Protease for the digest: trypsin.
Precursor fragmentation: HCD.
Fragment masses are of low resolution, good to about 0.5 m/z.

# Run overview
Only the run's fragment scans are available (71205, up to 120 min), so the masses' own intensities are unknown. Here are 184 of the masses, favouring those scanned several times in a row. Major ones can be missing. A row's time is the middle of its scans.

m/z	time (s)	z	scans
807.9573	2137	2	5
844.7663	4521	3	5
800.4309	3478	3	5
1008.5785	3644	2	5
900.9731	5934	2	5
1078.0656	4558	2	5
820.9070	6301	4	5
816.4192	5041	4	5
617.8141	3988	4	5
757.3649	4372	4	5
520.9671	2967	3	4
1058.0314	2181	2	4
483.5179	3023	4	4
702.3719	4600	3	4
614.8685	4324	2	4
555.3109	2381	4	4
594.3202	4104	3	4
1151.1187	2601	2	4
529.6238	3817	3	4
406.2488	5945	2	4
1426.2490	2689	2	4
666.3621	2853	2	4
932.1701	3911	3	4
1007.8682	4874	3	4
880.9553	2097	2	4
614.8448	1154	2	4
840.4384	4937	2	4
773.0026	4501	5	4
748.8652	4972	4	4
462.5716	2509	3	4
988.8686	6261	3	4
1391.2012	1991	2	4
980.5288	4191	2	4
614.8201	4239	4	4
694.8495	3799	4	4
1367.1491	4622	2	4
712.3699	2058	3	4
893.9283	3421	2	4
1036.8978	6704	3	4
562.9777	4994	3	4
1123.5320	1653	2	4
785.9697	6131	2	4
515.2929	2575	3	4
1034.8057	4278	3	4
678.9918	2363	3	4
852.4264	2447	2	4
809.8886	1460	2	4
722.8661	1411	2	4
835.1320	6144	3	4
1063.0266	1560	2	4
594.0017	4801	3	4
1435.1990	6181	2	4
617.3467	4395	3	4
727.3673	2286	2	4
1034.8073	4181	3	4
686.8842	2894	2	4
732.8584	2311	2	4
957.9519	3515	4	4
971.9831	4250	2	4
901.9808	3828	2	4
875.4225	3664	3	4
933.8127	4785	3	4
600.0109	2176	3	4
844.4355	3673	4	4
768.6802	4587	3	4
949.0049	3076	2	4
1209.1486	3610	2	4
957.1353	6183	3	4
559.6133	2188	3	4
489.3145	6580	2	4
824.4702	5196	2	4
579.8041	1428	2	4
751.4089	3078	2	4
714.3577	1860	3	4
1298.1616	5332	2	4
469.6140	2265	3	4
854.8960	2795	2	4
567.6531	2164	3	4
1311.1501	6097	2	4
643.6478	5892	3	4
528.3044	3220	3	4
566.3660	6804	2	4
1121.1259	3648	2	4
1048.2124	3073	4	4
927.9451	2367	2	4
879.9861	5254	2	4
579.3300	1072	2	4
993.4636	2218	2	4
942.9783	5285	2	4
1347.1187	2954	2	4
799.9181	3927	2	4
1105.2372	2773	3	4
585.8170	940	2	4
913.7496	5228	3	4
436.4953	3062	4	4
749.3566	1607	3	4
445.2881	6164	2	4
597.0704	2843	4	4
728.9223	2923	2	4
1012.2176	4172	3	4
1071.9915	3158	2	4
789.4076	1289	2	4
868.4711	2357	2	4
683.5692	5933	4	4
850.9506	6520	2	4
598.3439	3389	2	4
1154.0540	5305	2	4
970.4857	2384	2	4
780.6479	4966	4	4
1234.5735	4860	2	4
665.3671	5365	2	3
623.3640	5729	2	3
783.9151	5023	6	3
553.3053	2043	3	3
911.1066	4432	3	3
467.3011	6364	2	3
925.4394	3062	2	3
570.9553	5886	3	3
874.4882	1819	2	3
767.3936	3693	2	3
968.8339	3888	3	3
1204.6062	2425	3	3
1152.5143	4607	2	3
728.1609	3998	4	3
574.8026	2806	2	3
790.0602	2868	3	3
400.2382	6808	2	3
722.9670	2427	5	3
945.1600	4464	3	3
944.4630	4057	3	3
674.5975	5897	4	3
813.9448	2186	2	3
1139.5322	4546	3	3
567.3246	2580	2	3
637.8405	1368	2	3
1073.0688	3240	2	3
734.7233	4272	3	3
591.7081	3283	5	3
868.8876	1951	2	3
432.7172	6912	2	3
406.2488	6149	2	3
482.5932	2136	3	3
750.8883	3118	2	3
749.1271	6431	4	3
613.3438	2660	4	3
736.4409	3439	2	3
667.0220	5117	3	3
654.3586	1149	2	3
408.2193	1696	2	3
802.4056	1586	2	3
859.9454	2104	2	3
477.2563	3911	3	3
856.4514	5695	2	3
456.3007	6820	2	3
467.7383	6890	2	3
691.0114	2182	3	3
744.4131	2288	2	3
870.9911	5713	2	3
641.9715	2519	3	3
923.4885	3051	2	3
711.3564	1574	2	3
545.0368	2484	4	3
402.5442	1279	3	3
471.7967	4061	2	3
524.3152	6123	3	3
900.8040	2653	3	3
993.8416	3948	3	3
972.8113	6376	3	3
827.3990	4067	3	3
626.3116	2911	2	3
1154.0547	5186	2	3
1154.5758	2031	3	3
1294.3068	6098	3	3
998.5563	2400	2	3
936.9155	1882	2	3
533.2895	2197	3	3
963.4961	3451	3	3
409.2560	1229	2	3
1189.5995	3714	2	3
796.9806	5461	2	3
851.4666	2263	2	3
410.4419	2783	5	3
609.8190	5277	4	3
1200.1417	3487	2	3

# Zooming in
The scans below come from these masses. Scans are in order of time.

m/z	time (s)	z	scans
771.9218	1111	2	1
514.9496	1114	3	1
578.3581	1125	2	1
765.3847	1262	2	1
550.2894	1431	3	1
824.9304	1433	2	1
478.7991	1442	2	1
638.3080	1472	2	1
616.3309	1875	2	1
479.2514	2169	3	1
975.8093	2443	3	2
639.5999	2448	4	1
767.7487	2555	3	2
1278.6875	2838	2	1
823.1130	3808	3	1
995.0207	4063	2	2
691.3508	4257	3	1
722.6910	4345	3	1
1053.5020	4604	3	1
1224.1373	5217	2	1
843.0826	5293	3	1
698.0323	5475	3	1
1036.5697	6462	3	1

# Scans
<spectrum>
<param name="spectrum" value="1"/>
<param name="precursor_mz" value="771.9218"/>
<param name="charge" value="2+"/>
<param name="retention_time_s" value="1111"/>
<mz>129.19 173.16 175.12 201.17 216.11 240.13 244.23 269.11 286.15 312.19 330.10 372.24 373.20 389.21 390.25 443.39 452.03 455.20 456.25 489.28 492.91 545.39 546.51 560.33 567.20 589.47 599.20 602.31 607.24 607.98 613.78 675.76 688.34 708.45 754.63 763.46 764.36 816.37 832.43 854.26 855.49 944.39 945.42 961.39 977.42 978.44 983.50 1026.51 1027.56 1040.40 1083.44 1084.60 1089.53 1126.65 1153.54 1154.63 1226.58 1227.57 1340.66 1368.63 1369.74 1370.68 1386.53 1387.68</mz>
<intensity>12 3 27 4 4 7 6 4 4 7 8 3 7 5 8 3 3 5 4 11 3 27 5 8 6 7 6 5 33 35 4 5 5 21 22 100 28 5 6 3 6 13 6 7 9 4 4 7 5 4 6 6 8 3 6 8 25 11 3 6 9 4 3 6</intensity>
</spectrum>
Annotation: a2 173.16, y1 175.12, b2 201.17, y2-NH3 286.15, b3-H2O 312.19, b3 330.10, y3-H2O 372.24, y3-NH3 373.20, y3 390.25, b4 443.39, y5 560.33, b5 599.20, y10++ 607.24, y6 688.34, y7 816.37, b7 855.49, y8 944.39, y8 M+1 945.42, b8 983.50, b9 1040.40, b10 1153.54, b12 1368.63
Shortlist:
1. LSEIRQQQGLSQR 0.99

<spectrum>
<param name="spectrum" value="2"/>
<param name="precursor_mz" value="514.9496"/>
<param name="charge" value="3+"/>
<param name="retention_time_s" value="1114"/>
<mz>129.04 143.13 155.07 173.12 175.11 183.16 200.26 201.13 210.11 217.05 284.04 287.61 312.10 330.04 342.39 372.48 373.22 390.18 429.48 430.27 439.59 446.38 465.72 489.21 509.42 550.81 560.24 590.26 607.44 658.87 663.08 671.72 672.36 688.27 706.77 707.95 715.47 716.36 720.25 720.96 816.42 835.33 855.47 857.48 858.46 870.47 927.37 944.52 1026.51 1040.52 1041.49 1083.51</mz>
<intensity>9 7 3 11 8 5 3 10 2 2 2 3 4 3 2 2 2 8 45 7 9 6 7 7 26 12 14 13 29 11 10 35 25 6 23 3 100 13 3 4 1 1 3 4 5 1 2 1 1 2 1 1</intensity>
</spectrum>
The same neutral mass as scan 1, in a different charge state and at about the same time. The peaks in common include that scan's b9, y1, y3, y5, y6, y7, y8 and y10++.
Annotation: a2 173.12, y1 175.11, b2-H2O 183.16, b2 201.13, b3-H2O 312.10, b3 330.04, y3-NH3 373.22, y3 390.18, y9++ 550.81, y5 560.24, y10++ 607.44, y11-H2O++ 663.08, y11++ 671.72, y6 688.27, y12-NH3++ or y12-H2O++ 706.77, y12++ 715.47, y7 816.42, b7 855.47, y8 944.52, b9 1040.52, b9 M+1 1041.49
Shortlist:
1. LSEIRQQQGLSQR 0.99

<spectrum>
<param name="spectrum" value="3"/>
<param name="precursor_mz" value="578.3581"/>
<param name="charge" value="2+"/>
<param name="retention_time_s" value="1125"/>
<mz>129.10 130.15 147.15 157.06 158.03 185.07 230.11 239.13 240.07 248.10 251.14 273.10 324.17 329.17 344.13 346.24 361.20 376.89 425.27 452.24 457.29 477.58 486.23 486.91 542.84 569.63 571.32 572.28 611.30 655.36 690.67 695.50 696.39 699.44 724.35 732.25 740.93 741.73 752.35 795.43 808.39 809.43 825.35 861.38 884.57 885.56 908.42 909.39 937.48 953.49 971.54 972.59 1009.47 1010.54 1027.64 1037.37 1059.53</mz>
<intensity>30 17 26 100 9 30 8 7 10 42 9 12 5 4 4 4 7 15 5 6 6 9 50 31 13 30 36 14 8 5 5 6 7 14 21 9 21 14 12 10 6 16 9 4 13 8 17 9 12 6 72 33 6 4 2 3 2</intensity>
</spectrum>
Annotation: y1-H2O 129.10, y1 147.15, a2 157.06, b2 185.07, y2-H2O 230.11, y2 248.10, b4 329.17, y3-NH3 344.13, y3 361.20, y9++ 486.23, y10++ 542.84, parent-H2O++ 569.63, y5 571.32, y5 M+1 572.28, y6 699.44, b8 795.43, y7-H2O 809.43, y8 884.57, y8 M+1 885.56, b9 908.42, b9 M+1 909.39, y9-H2O 953.49, y9 971.54, y9 M+1 972.59, b10 1009.47, b10 M+1 1010.54
Shortlist:
1. AISGQKPLITK 0.99

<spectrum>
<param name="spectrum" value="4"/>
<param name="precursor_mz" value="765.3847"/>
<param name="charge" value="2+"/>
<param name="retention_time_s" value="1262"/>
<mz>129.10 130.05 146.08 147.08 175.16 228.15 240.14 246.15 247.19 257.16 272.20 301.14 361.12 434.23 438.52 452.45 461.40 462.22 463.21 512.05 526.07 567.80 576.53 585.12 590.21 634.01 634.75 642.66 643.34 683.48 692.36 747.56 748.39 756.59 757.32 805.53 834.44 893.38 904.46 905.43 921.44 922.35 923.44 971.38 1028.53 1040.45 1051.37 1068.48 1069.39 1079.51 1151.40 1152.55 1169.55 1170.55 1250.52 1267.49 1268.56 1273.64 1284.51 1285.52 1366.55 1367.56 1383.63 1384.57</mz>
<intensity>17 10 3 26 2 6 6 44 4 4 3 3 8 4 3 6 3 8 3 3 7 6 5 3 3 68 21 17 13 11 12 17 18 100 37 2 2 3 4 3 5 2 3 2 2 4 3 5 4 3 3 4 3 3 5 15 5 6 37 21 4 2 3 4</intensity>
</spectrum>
Annotation: y1-H2O 129.10, y1 147.08, y2-H2O 228.15, b2-NH3 240.14, y2 246.15, b2 257.16, y3 361.12, b4-NH3 434.23, y4 462.22, y4 M+1 463.21, b5-NH3 590.21, b10-H2O++ 634.01, b10++ 642.66, b11-H2O++ 683.48, b11++ or y11-H2O++ 692.36, parent-H2O++ 756.59, parent-NH3++ 757.32, a7 893.38, b7-NH3 904.46, b7 921.44, b7 M+1 922.35, y7 923.44, a8 1040.45, b8-NH3 1051.37, b8 1068.48, b8 M+1 1069.39, y8 1079.51, b9-NH3 1152.55, b9 1169.55, b10-NH3 1267.49, b10-NH3 M+1 1268.56, y10 1273.64, b10 1284.51, b10 M+1 1285.52, b11-NH3 1366.55, b11-NH3 M+1 1367.56, y11-NH3 1384.57
Shortlist:
1. QQGHRQWFTDVK 0.99

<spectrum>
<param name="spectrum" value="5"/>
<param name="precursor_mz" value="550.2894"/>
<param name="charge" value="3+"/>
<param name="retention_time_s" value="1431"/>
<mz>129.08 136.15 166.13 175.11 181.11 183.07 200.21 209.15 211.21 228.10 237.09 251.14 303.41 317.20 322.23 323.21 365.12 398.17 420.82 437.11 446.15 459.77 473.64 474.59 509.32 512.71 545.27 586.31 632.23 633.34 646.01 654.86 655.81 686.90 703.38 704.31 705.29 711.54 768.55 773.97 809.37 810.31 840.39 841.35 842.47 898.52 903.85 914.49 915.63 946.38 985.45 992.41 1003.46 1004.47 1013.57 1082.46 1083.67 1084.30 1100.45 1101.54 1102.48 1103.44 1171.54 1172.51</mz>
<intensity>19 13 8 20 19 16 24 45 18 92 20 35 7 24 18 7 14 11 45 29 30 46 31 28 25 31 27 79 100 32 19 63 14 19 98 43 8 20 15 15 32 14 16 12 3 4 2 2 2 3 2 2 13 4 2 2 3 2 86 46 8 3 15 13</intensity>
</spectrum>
Annotation: imm. Y 136.15, y1 175.11, a2 200.21, b2 228.10, y3 317.20, y8++ 420.82, y12+++ 437.11, y4 446.15, b8++ 473.64, b9++ 509.32, y14+++ 512.71, y5 545.27, y11++ 586.31, y6 632.23, y6 M+1 633.34, y12-H2O++ 646.01, y12++ 654.86, y7 703.38, y7 M+1 704.31, y13++ 711.54, y14++ 768.55, b7 809.37, b7 M+1 810.31, y8 840.39, b8 946.38, y9-H2O 985.45, y9 1003.46, y9 M+1 1004.47, y10-H2O 1082.46, y10 1100.45, y10 M+1 1101.54, y11 1171.54, y11 M+1 1172.51
Shortlist:
1. INIHAPYHASVEAAR 0.99

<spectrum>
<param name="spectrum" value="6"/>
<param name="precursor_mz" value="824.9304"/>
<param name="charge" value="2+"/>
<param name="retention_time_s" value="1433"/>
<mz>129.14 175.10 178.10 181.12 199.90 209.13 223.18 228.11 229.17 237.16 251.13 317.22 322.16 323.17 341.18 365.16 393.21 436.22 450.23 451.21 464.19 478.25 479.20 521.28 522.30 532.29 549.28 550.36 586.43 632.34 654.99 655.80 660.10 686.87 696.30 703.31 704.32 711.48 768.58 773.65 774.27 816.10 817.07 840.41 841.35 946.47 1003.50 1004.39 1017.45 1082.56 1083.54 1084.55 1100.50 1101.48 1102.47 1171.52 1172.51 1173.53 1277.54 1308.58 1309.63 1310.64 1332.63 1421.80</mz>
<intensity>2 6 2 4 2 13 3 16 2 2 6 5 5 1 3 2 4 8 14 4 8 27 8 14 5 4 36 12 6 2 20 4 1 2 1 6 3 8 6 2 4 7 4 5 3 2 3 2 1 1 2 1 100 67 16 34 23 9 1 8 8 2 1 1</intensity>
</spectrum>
Same neutral mass as scan 5, at another charge and at about the same time. The peaks in common include scan 5's y8, y9, y10, y11, y11++, y12++, y13++ and y14++.
Annotation: y1 175.10, b2 228.11, y3 317.22, b3 341.18, a4 450.23, b4 478.25, b4 M+1 479.20, a5 521.28, b5-NH3 532.29, b5 549.28, b5 M+1 550.36, y11++ 586.43, y6 632.34, y12++ 654.99, y7 703.31, y7 M+1 704.32, y13++ 711.48, y14++ 768.58, parent-H2O++ 816.10, y8 840.41, y8 M+1 841.35, b8 946.47, y9 1003.50, y9 M+1 1004.39, b9 1017.45, y10-NH3 1083.54, y10-NH3 M+1 1084.55, y10 1100.50, y10 M+1 1101.48, y11 1171.52, y11 M+1 1172.51, y12 1308.58, y12 M+1 1309.63, b12 1332.63
Shortlist:
1. INIHAPYHASVEAAR 0.99

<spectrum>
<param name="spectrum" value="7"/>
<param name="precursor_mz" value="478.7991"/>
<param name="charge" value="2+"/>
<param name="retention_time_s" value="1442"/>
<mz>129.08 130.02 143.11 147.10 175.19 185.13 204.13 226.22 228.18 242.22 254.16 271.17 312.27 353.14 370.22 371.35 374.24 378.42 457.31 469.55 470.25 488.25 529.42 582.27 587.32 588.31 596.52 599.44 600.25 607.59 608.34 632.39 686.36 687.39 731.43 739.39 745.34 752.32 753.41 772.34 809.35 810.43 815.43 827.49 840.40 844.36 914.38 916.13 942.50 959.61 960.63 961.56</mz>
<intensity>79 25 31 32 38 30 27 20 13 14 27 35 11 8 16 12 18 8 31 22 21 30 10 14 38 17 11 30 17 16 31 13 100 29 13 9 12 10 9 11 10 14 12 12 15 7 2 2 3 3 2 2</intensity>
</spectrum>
Annotation: y1-H2O 129.08, b1 143.11, y1 147.10, y2 204.13, b2-NH3 254.16, b2 271.17, b3-NH3 353.14, b3 370.22, y4 374.24, y5 488.25, y6 587.32, y6 M+1 588.31, y7 686.36, y7 M+1 687.39, b8 810.43
Shortlist:
1. (+43.01)-VKVVNGLGK 0.75
2. VK(+43.01)VVNGLGK 0.15

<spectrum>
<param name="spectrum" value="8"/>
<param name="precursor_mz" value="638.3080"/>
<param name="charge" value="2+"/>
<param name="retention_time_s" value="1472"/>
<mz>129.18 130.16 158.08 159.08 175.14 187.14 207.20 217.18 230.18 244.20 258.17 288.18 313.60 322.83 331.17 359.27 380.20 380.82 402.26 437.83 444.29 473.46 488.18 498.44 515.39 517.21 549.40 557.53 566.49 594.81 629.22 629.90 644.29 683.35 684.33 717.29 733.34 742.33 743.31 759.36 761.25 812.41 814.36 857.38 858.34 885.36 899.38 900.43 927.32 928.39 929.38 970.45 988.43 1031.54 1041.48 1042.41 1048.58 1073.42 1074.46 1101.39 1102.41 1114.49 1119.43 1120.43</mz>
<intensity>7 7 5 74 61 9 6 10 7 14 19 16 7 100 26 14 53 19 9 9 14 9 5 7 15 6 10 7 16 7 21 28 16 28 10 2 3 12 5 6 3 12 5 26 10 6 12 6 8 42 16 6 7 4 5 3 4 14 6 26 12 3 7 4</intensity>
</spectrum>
Annotation: y1-NH3 158.08, imm. W 159.08, y1 175.14, y2 288.18, y5++ 322.83, b3 331.17, y3 359.27, y6++ 380.20, b4 402.26, y7++ 437.83, y8++ 473.46, y4 515.39, b5 517.21, y9++ 566.49, y10++ 594.81, parent-H2O++ 629.22, y5 644.29, a7 733.34, y6-NH3 742.33, y6 759.36, b7 761.25, y7-NH3 857.38, y7-NH3 M+1 858.34, b8-H2O 899.38, b9-H2O 970.45, b9 988.43, b10 1101.39, b10 M+1 1102.41, y9-NH3 1114.49
Shortlist:
1. SGWADDERALR 0.99

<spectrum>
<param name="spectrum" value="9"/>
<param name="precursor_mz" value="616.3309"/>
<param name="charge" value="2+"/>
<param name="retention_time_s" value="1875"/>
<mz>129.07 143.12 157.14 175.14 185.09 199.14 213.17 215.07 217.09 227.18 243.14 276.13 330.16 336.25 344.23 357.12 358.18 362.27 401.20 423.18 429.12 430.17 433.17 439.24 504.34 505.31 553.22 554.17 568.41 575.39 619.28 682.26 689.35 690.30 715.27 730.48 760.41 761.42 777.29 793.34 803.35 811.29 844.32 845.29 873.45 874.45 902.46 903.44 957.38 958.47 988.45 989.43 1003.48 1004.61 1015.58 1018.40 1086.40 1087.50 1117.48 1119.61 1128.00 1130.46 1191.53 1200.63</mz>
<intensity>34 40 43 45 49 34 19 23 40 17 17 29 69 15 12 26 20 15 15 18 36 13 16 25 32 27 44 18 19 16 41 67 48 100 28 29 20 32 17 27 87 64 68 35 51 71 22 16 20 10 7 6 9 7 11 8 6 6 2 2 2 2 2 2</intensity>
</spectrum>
Annotation: y1-H2O 129.07, b2-H2O 199.14, b2 217.09, b3 330.16, y4-H2O 344.23, y4 362.27, a4 401.20, b4 429.12, b4 M+1 430.17, y5 433.17, y7 619.28, y8 690.30, y9 803.35, y10 902.46, y10 M+1 903.44, y11 1015.58, y12 1130.46
Shortlist:
1. TDLVIAGEAAGSK 0.99

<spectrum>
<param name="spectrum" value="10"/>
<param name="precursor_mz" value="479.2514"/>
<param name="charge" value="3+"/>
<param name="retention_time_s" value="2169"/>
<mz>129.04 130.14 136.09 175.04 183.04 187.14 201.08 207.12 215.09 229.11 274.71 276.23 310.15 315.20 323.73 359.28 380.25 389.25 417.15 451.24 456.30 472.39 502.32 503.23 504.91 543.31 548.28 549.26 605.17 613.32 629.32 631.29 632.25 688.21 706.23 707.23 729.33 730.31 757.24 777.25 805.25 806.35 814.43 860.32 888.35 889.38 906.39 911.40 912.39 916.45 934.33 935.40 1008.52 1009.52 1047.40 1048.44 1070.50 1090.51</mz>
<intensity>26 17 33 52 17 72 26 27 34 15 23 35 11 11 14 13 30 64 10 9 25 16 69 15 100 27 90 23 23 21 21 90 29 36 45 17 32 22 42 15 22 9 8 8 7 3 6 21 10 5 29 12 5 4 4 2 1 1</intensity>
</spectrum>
Annotation: y1 175.04, b4++ 274.71, y2 276.23, y3 389.25, b3 417.15, y4 502.32, y4 M+1 503.23, b4 548.28, b4 M+1 549.26, b5 605.17, y5-H2O 613.32, y5 631.29, y5 M+1 632.25, b6-H2O 688.21, b6 706.23, b6 M+1 707.23, b7 805.25, b7 M+1 806.35, y7-NH3 814.43, y8 888.35, y8 M+1 889.38, a8 906.39, b8-H2O 916.45, b8 934.33, b8 M+1 935.40, b9 1047.40, b9 M+1 1048.44
Shortlist:
1. MREMGTVELLTR 0.99

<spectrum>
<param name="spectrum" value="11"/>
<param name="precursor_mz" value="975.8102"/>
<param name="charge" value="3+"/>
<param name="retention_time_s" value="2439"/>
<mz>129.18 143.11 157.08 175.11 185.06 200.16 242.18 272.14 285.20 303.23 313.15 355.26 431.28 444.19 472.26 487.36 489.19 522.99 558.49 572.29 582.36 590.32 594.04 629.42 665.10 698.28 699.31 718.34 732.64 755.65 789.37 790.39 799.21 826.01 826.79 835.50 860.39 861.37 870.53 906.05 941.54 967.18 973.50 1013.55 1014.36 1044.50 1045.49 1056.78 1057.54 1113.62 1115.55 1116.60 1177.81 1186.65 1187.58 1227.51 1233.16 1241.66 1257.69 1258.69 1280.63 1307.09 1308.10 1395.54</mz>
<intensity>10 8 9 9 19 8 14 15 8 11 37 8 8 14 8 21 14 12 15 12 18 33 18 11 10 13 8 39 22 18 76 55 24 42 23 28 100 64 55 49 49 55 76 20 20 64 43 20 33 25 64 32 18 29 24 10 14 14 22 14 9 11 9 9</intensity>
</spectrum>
Annotation: a2 157.08, b2 185.06, a3 or y2-H2O 285.20, y2 303.23, b3 313.15, b4 444.19, y4-NH3 472.26, y9++ 487.36, y4 489.19, y10++ 522.99, y11++ 558.49, b5 572.29, y5 590.32, y12++ 594.04, y13++ 629.42, y14++ 665.10, b12++ 698.28, y6 718.34, y7 789.37, b14++ 799.21, b15-H2O++ 826.01, y8 860.39, y8 M+1 861.37, b16++ 870.53, b17++ 906.05, b18++ 941.54, y9 973.50, y20++ 1013.55, y10 1044.50, y10 M+1 1045.49, y21++ 1056.78, y22++ 1113.62, y11 1115.55, y11 M+1 1116.60, y23++ 1177.81, y12 1186.65, y12 M+1 1187.58, y24++ 1241.66, y13 1257.69, y13 M+1 1258.69, b11 1280.63, y25++ 1307.09, b12 1395.54
Shortlist:
1. LAQMQQLSHQDDDSAAAAALAAQTGERK 0.99

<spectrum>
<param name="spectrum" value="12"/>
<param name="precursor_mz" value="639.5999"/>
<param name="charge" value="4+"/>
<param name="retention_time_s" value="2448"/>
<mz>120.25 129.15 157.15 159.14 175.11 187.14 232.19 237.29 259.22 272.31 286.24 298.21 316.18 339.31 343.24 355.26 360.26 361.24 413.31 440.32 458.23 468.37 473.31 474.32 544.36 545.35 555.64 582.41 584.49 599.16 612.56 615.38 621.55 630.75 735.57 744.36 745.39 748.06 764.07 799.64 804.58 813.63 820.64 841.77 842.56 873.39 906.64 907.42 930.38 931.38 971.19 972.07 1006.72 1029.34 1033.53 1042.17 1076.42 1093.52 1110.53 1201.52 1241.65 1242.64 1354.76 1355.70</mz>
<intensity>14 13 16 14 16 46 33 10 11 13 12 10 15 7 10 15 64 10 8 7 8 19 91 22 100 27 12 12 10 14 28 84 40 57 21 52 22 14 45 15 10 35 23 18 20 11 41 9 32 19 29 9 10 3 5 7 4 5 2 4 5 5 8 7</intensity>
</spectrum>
Annotation: a1 129.15, y1-H2O 157.15, y1 175.11, y2 232.19, y4++ 237.29, y3-NH3 343.24, b3 355.26, y3 360.26, y3 M+1 361.24, b7++ 413.31, a4 440.32, b4 468.37, y4 473.31, y4 M+1 474.32, y5 544.36, y5 M+1 545.35, b5 582.41, y6 615.38, b11++ 621.55, b13++ 735.57, y7 744.36, y7 M+1 745.39, b14++ 764.07, b15-H2O++ 804.58, b15++ 813.63, y8 873.39, b17++ 906.64, y9 930.38, y9 M+1 931.38, b18++ 971.19, b19++ 1006.72, b20++ 1042.17, b10-H2O 1110.53, y12 1201.52, b11 1241.65, b12 1354.76, b12 M+1 1355.70
Shortlist:
1. RVVINKDTTTIIDGVGEEAAIQGR 0.99

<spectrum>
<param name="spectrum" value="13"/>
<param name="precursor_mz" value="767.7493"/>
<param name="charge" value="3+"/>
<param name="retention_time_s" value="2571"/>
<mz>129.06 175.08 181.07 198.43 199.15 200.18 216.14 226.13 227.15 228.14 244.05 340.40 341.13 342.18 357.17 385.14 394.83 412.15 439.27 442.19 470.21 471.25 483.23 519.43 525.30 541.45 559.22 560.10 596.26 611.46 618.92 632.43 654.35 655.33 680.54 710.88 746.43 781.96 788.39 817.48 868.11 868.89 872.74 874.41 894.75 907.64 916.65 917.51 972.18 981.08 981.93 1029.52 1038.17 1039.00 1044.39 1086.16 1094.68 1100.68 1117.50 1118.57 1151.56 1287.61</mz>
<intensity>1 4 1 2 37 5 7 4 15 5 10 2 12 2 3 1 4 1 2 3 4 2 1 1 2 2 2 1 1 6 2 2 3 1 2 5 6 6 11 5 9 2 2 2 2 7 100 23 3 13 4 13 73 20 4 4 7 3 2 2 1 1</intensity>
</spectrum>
Annotation: a2 199.15, b2 227.15, b3 341.13, y6++ 394.83, a4 442.19, b4 470.21, b4 M+1 471.25, y17+++ 611.46, y12++ 710.88, y13++ 746.43, y14++ 781.96, y6 788.39, y15++ 817.48, y16++ 868.11, y17-H2O++ 907.64, y17++ 916.65, y18-H2O++ 972.18, y18++ 981.08, y19-NH3++ or y19-H2O++ 1029.52, y19++ 1038.17, y20++ 1094.68
Shortlist:
1. IINEPTAAAIAYGLDK(+42.05)REGEK 0.80

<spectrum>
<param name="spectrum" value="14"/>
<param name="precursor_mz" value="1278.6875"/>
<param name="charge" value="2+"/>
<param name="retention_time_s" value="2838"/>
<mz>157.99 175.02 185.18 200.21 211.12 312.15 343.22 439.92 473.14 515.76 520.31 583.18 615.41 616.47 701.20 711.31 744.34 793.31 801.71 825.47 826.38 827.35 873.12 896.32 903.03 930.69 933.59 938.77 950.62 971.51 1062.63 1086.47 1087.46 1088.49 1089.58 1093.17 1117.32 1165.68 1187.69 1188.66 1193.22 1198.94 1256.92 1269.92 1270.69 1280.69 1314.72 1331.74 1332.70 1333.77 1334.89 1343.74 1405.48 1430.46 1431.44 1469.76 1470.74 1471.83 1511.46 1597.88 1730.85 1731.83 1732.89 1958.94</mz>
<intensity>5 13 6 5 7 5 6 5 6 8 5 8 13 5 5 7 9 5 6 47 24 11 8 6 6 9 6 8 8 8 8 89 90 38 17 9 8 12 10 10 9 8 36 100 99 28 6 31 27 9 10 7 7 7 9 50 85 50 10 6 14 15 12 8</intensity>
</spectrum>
Annotation: y1-NH3 157.99, y1 175.02, y3-NH3 343.22, y4 473.14, b5 583.18, y6 615.41, y6 M+1 616.47, b6 711.31, y7 744.34, b7 826.38, b7 M+1 827.35, b18++ 971.51, y11 1086.47, parent-H2O++ 1269.92, y13 1314.72, b13 1470.74, b13 M+1 1471.83, y17 1730.85, y17 M+1 1731.83
Shortlist:
1. RVVIN(+0.98)KDTTTIIDGVGEEAAIQGR 0.40

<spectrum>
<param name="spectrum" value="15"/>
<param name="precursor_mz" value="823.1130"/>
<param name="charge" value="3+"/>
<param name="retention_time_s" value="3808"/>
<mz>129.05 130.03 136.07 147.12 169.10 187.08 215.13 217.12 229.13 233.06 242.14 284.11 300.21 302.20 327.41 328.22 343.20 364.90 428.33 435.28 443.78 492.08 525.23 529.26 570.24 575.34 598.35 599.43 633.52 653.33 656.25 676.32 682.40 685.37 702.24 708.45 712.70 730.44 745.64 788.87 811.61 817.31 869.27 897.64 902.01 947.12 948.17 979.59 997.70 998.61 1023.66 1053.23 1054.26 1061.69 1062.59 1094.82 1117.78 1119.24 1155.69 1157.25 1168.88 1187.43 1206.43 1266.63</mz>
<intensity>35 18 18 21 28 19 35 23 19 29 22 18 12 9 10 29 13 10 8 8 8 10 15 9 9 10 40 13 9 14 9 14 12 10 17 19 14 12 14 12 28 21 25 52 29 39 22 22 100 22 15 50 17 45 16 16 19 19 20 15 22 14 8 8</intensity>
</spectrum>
Annotation: y1-H2O 129.05, y1 147.12, b2-H2O 215.13, b2 233.06, y2 284.11, y5++ 327.41, b3-H2O 328.22, y4 525.23, b5 575.34, y10++ 633.52, y5 653.33, b6-H2O 656.25, y13++ 811.61, parent-H2O+++ 817.31, y14++ 869.27, y15++ 897.64, y16++ 947.12, y17++ 997.70, y8 1023.66, y18++ 1061.69, y20++ 1168.88
Shortlist:
1. MTIQTVGDEKVLEQIEKQLHK 0.99

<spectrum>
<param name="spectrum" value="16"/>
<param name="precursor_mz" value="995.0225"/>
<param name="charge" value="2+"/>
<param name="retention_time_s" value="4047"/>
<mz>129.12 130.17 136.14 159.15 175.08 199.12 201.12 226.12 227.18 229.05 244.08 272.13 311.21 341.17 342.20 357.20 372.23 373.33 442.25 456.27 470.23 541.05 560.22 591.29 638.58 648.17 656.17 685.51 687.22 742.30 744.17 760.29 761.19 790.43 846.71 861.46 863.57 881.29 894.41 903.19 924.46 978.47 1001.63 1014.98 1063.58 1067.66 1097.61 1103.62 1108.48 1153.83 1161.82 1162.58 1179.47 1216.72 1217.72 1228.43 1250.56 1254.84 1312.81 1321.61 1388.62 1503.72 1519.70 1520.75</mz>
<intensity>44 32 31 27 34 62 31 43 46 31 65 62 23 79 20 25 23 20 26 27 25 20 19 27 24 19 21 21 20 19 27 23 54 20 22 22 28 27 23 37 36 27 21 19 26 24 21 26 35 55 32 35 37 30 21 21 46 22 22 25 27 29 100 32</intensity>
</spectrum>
Annotation: imm. Y 136.14, a2 199.12, b2 227.18, b3 341.17, a4 442.25, b4 470.23, y6 591.29, y7-NH3 687.22, y16++ 760.29, y8 761.19, b9 881.29, y9 924.46, y10-NH3 978.47, y11 1108.48, y12 1179.47, y13 1250.56, y14 1321.61, y16 1519.70, y16 M+1 1520.75
Shortlist:
1. IINEPTAAALAYGLDKGTGN 0.99

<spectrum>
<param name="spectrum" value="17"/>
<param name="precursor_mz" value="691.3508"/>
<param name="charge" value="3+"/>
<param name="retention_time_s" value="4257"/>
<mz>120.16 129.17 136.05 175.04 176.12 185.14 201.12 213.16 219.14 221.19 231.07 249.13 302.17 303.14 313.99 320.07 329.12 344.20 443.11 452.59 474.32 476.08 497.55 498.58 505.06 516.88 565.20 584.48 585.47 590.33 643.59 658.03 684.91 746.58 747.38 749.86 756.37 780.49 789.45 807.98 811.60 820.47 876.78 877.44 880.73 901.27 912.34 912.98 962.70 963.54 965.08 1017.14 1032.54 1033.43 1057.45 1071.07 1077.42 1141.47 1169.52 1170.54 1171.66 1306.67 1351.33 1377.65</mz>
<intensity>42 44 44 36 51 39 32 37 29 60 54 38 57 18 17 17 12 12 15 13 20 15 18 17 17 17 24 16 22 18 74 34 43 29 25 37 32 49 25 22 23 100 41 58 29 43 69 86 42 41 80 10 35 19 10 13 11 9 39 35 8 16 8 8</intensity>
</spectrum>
Annotation: imm. F 120.16, y1 175.04, a2 221.19, b2-H2O 231.07, b2 249.13, y5++ or b3-H2O 302.17, b3 320.07, y3-NH3 344.20, b8++ 452.59, y4 474.32, y9++ 516.88, y10++ 585.47, b11++ 643.59, y13++ 746.58, y14++ 820.47, y15++ 877.44, y8 901.27, y16++ 912.34, y17++ 962.70, y9 1032.54, y9 M+1 1033.43, y10 1169.52, y10 M+1 1170.54, y11 1306.67, y12 1377.65
Shortlist:
1. FTALFDAHHMNIAELVSR 0.99

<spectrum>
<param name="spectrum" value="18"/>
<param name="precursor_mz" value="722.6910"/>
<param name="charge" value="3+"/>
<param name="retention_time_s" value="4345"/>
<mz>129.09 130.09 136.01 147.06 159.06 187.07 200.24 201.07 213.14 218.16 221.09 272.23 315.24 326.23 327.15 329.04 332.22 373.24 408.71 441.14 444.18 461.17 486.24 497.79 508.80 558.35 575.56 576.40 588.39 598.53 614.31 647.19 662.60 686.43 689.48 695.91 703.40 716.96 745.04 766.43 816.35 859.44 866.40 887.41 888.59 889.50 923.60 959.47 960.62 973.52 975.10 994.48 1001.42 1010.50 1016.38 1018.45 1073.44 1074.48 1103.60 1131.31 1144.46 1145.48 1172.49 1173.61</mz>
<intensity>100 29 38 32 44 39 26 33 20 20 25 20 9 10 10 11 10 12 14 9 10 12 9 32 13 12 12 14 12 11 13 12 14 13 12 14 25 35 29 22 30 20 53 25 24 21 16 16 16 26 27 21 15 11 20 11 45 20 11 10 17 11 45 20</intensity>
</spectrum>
Annotation: y1-H2O 129.09, imm. Y 136.01, y1 147.06, y2-NH3 201.07, y2 218.16, b4++ 272.23, y3 332.22, b6++ 373.24, b7++ 408.71, y4-NH3 or b8++ 444.18, y4 461.17, y8++ 497.79, b9++ 508.80, b5 614.31, y6 703.40, parent-H2O+++ 716.96, b7 816.35, a8 859.44, y7 866.40, b8 887.41, b17++ 975.10, y8 994.48, b18-H2O++ 1001.42, b18++ 1010.50, b9 1016.38, b10 1073.44, b10 M+1 1074.48, b11 1172.49, b11 M+1 1173.61
Shortlist:
1. (-17.03)-QRFQAMAAEGVKYLEENAK 0.99

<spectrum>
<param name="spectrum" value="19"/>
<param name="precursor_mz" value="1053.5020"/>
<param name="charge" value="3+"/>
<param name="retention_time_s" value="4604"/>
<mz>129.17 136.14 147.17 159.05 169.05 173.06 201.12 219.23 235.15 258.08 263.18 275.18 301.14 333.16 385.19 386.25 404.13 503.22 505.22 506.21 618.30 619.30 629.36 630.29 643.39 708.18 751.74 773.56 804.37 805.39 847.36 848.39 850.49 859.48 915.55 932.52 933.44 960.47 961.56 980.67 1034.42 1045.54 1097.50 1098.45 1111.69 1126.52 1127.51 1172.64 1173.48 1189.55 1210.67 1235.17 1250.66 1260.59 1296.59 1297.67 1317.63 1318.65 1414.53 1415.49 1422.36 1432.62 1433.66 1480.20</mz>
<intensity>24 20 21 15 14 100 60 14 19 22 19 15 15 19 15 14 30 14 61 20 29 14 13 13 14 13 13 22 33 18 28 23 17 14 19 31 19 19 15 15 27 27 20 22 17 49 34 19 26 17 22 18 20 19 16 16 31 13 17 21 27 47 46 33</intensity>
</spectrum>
Annotation: y1 147.17, imm. W 159.05, a2 173.06, b2 201.12, y2-NH3 258.08, y2 275.18, y3 404.13, y4 505.22, y4 M+1 506.21, y5 618.30, y5 M+1 619.30, y13++ 773.56, y6 804.37, y6 M+1 805.39, y7 932.52, y7 M+1 933.44, b8 960.47, b8 M+1 961.56, y8 1045.54, b9 1097.50, y9 1173.48, y10 1260.59, b11 1297.67, y11 1317.63, y11 M+1 1318.65, y12 1432.62, y12 M+1 1433.66
Shortlist:
1. TVMDQEQQHLSMGQIN(+0.98)GSQLQWITEQK 0.95

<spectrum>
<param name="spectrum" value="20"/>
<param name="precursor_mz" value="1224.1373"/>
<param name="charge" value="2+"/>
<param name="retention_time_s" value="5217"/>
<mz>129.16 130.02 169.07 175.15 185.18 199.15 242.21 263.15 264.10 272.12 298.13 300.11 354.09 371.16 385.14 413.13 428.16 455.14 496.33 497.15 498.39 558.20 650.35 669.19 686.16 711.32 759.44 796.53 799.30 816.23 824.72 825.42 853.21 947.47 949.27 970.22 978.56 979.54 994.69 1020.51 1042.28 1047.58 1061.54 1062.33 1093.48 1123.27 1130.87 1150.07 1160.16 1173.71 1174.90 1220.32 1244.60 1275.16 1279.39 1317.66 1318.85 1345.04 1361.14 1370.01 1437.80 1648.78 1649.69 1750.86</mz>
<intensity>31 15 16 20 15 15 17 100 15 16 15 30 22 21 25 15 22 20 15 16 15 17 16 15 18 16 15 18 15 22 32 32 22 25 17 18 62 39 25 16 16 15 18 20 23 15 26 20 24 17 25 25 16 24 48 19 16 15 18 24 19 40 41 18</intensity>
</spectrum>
Annotation: y1 175.15, b2 185.18, y2 or a3 272.12, b3 300.11, y3-NH3 354.09, y3 371.16, a4 385.14, b4 413.13, y6-NH3 711.32, b8 799.30, y14++ 824.72, y9 1093.48, y14 1648.78, y14 M+1 1649.69
Shortlist:
1. ALDILTATPPDVFNHNLEN(+0.98)VPR 0.60
2. ALDILTATPPDVFN(+0.98)HNLENVPR 0.15
3. ALDILTATPPDVFNHN(+0.98)LENVPR 0.10

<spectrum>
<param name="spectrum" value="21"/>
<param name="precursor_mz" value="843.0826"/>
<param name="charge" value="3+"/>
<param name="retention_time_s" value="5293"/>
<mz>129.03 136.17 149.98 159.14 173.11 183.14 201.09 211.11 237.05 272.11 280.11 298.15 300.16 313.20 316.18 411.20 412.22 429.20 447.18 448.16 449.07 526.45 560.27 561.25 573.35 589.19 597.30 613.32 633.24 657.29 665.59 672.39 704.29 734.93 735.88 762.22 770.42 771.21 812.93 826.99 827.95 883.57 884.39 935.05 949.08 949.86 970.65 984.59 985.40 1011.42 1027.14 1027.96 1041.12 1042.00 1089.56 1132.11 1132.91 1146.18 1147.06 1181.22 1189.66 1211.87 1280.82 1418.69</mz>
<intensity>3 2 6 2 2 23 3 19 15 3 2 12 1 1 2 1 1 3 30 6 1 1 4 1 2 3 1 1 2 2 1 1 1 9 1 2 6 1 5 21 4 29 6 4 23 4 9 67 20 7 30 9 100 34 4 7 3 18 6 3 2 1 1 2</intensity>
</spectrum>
Annotation: a1 129.03, y1 149.98, y2 237.05, y4-H2O 429.20, y4 447.18, y4 M+1 448.16, y5 560.27, y5 M+1 561.25, b12++ 734.93, b13++ 770.42, b14++ 826.99, b15++ 883.57, b16++ 949.08, y9-H2O 970.65, b17++ 984.59, b8 1011.42, b18++ 1041.12, b19++ 1089.56, b20++ 1146.18, b21++ 1189.66
Shortlist:
1. RNYYPTTDGREDAIIMALPISM 0.99

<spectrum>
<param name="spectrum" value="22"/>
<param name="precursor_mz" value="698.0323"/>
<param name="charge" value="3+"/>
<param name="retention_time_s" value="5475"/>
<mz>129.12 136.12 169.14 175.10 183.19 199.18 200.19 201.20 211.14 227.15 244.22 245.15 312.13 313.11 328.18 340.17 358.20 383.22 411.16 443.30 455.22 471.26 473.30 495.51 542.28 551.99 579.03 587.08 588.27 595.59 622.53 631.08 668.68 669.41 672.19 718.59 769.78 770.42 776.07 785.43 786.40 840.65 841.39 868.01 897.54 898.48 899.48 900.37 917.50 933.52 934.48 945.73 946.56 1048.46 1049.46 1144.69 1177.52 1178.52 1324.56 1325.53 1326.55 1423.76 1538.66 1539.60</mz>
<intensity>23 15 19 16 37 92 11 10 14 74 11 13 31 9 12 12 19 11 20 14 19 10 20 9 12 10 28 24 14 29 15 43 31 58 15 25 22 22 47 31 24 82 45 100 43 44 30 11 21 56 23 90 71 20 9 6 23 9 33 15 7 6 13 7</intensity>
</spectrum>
Annotation: y1 175.10, a2 199.18, b2 227.15, y3-NH3 328.18, b3-H2O 340.17, b3 358.20, b4 455.22, y4 473.30, b6 669.41, y13++ 769.78, y15++ 868.01, b8-H2O 897.54, y8 917.50, y16++ 933.52, y9 1048.46, y9 M+1 1049.46, y10 1177.52, y10 M+1 1178.52, y11 1324.56, y11 M+1 1325.53, y12 1423.76, y13 1538.66, y13 M+1 1539.60
Shortlist:
1. IIMPVDVFEMELSDKAVR 0.99

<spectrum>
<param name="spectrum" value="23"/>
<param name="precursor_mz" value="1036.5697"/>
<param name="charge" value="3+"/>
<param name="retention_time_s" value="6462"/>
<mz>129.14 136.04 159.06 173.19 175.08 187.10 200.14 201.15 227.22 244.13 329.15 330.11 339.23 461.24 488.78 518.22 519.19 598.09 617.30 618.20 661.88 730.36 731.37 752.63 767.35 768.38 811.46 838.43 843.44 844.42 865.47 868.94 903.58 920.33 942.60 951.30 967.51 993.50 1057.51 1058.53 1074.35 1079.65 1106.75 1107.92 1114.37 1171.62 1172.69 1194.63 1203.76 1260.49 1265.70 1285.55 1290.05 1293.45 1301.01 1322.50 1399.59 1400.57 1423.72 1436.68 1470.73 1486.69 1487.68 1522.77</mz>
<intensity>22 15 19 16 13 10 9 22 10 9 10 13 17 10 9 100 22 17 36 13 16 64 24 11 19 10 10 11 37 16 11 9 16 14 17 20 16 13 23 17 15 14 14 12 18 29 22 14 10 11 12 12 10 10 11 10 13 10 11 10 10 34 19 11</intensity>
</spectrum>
Annotation: y1 175.08, b2 201.15, b3 330.11, y4 461.24, y5 518.22, y5 M+1 519.19, y6 617.30, y6 M+1 618.20, b13++ 661.88, y7 730.36, y7 M+1 731.37, b7 767.35, b7 M+1 768.38, b16++ 811.46, b8 838.43, y8 843.44, y8 M+1 844.42, b18-H2O++ 903.58, y9 942.60, y10 1057.51, y10 M+1 1058.53, b10 1079.65, y11 1171.62, y11 M+1 1172.69, b11 1194.63, b12 1265.70, y13 1399.59, y13 M+1 1400.57, y14 1486.69, y14 M+1 1487.68, b15 1522.77
Shortlist:
1. SIEPLKVALQDAGLSVSDINDVILVGGQTR 0.99

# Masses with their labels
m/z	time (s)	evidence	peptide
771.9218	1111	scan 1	LSEIRQQQGLSQR
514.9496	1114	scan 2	LSEIRQQQGLSQR
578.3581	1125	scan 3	AISGQKPLITK
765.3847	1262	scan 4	QQGHRQWFTDVK
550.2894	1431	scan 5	INIHAPYHASVEAAR
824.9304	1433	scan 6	INIHAPYHASVEAAR
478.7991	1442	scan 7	(+43.01)-VKVVNGLGK (site uncertain)
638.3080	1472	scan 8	SGWADDERALR
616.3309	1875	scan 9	TDLVIAGEAAGSK
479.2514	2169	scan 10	MREMGTVELLTR
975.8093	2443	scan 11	LAQMQQLSHQDDDSAAAAALAAQTGERK
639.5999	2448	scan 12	RVVINKDTTTIIDGVGEEAAIQGR
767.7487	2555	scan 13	IINEPTAAAIAYGLDK(+42.05)REGEK (uncertain)
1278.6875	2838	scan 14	RVVIN(+0.98)KDTTTIIDGVGEEAAIQGR (only a guess)
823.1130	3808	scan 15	MTIQTVGDEKVLEQIEKQLHK
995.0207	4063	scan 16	IINEPTAAALAYGLDKGTGN
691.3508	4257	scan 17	FTALFDAHHMNIAELVSR
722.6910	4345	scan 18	(-17.03)-QRFQAMAAEGVKYLEENAK
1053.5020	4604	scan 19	TVMDQEQQHLSMGQIN(+0.98)GSQLQWITEQK
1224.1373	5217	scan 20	ALDILTATPPDVFNHNLEN(+0.98)VPR (uncertain)
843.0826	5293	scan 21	RNYYPTTDGREDAIIMALPISM
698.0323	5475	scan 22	IIMPVDVFEMELSDKAVR
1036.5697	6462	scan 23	SIEPLKVALQDAGLSVSDINDVILVGGQTR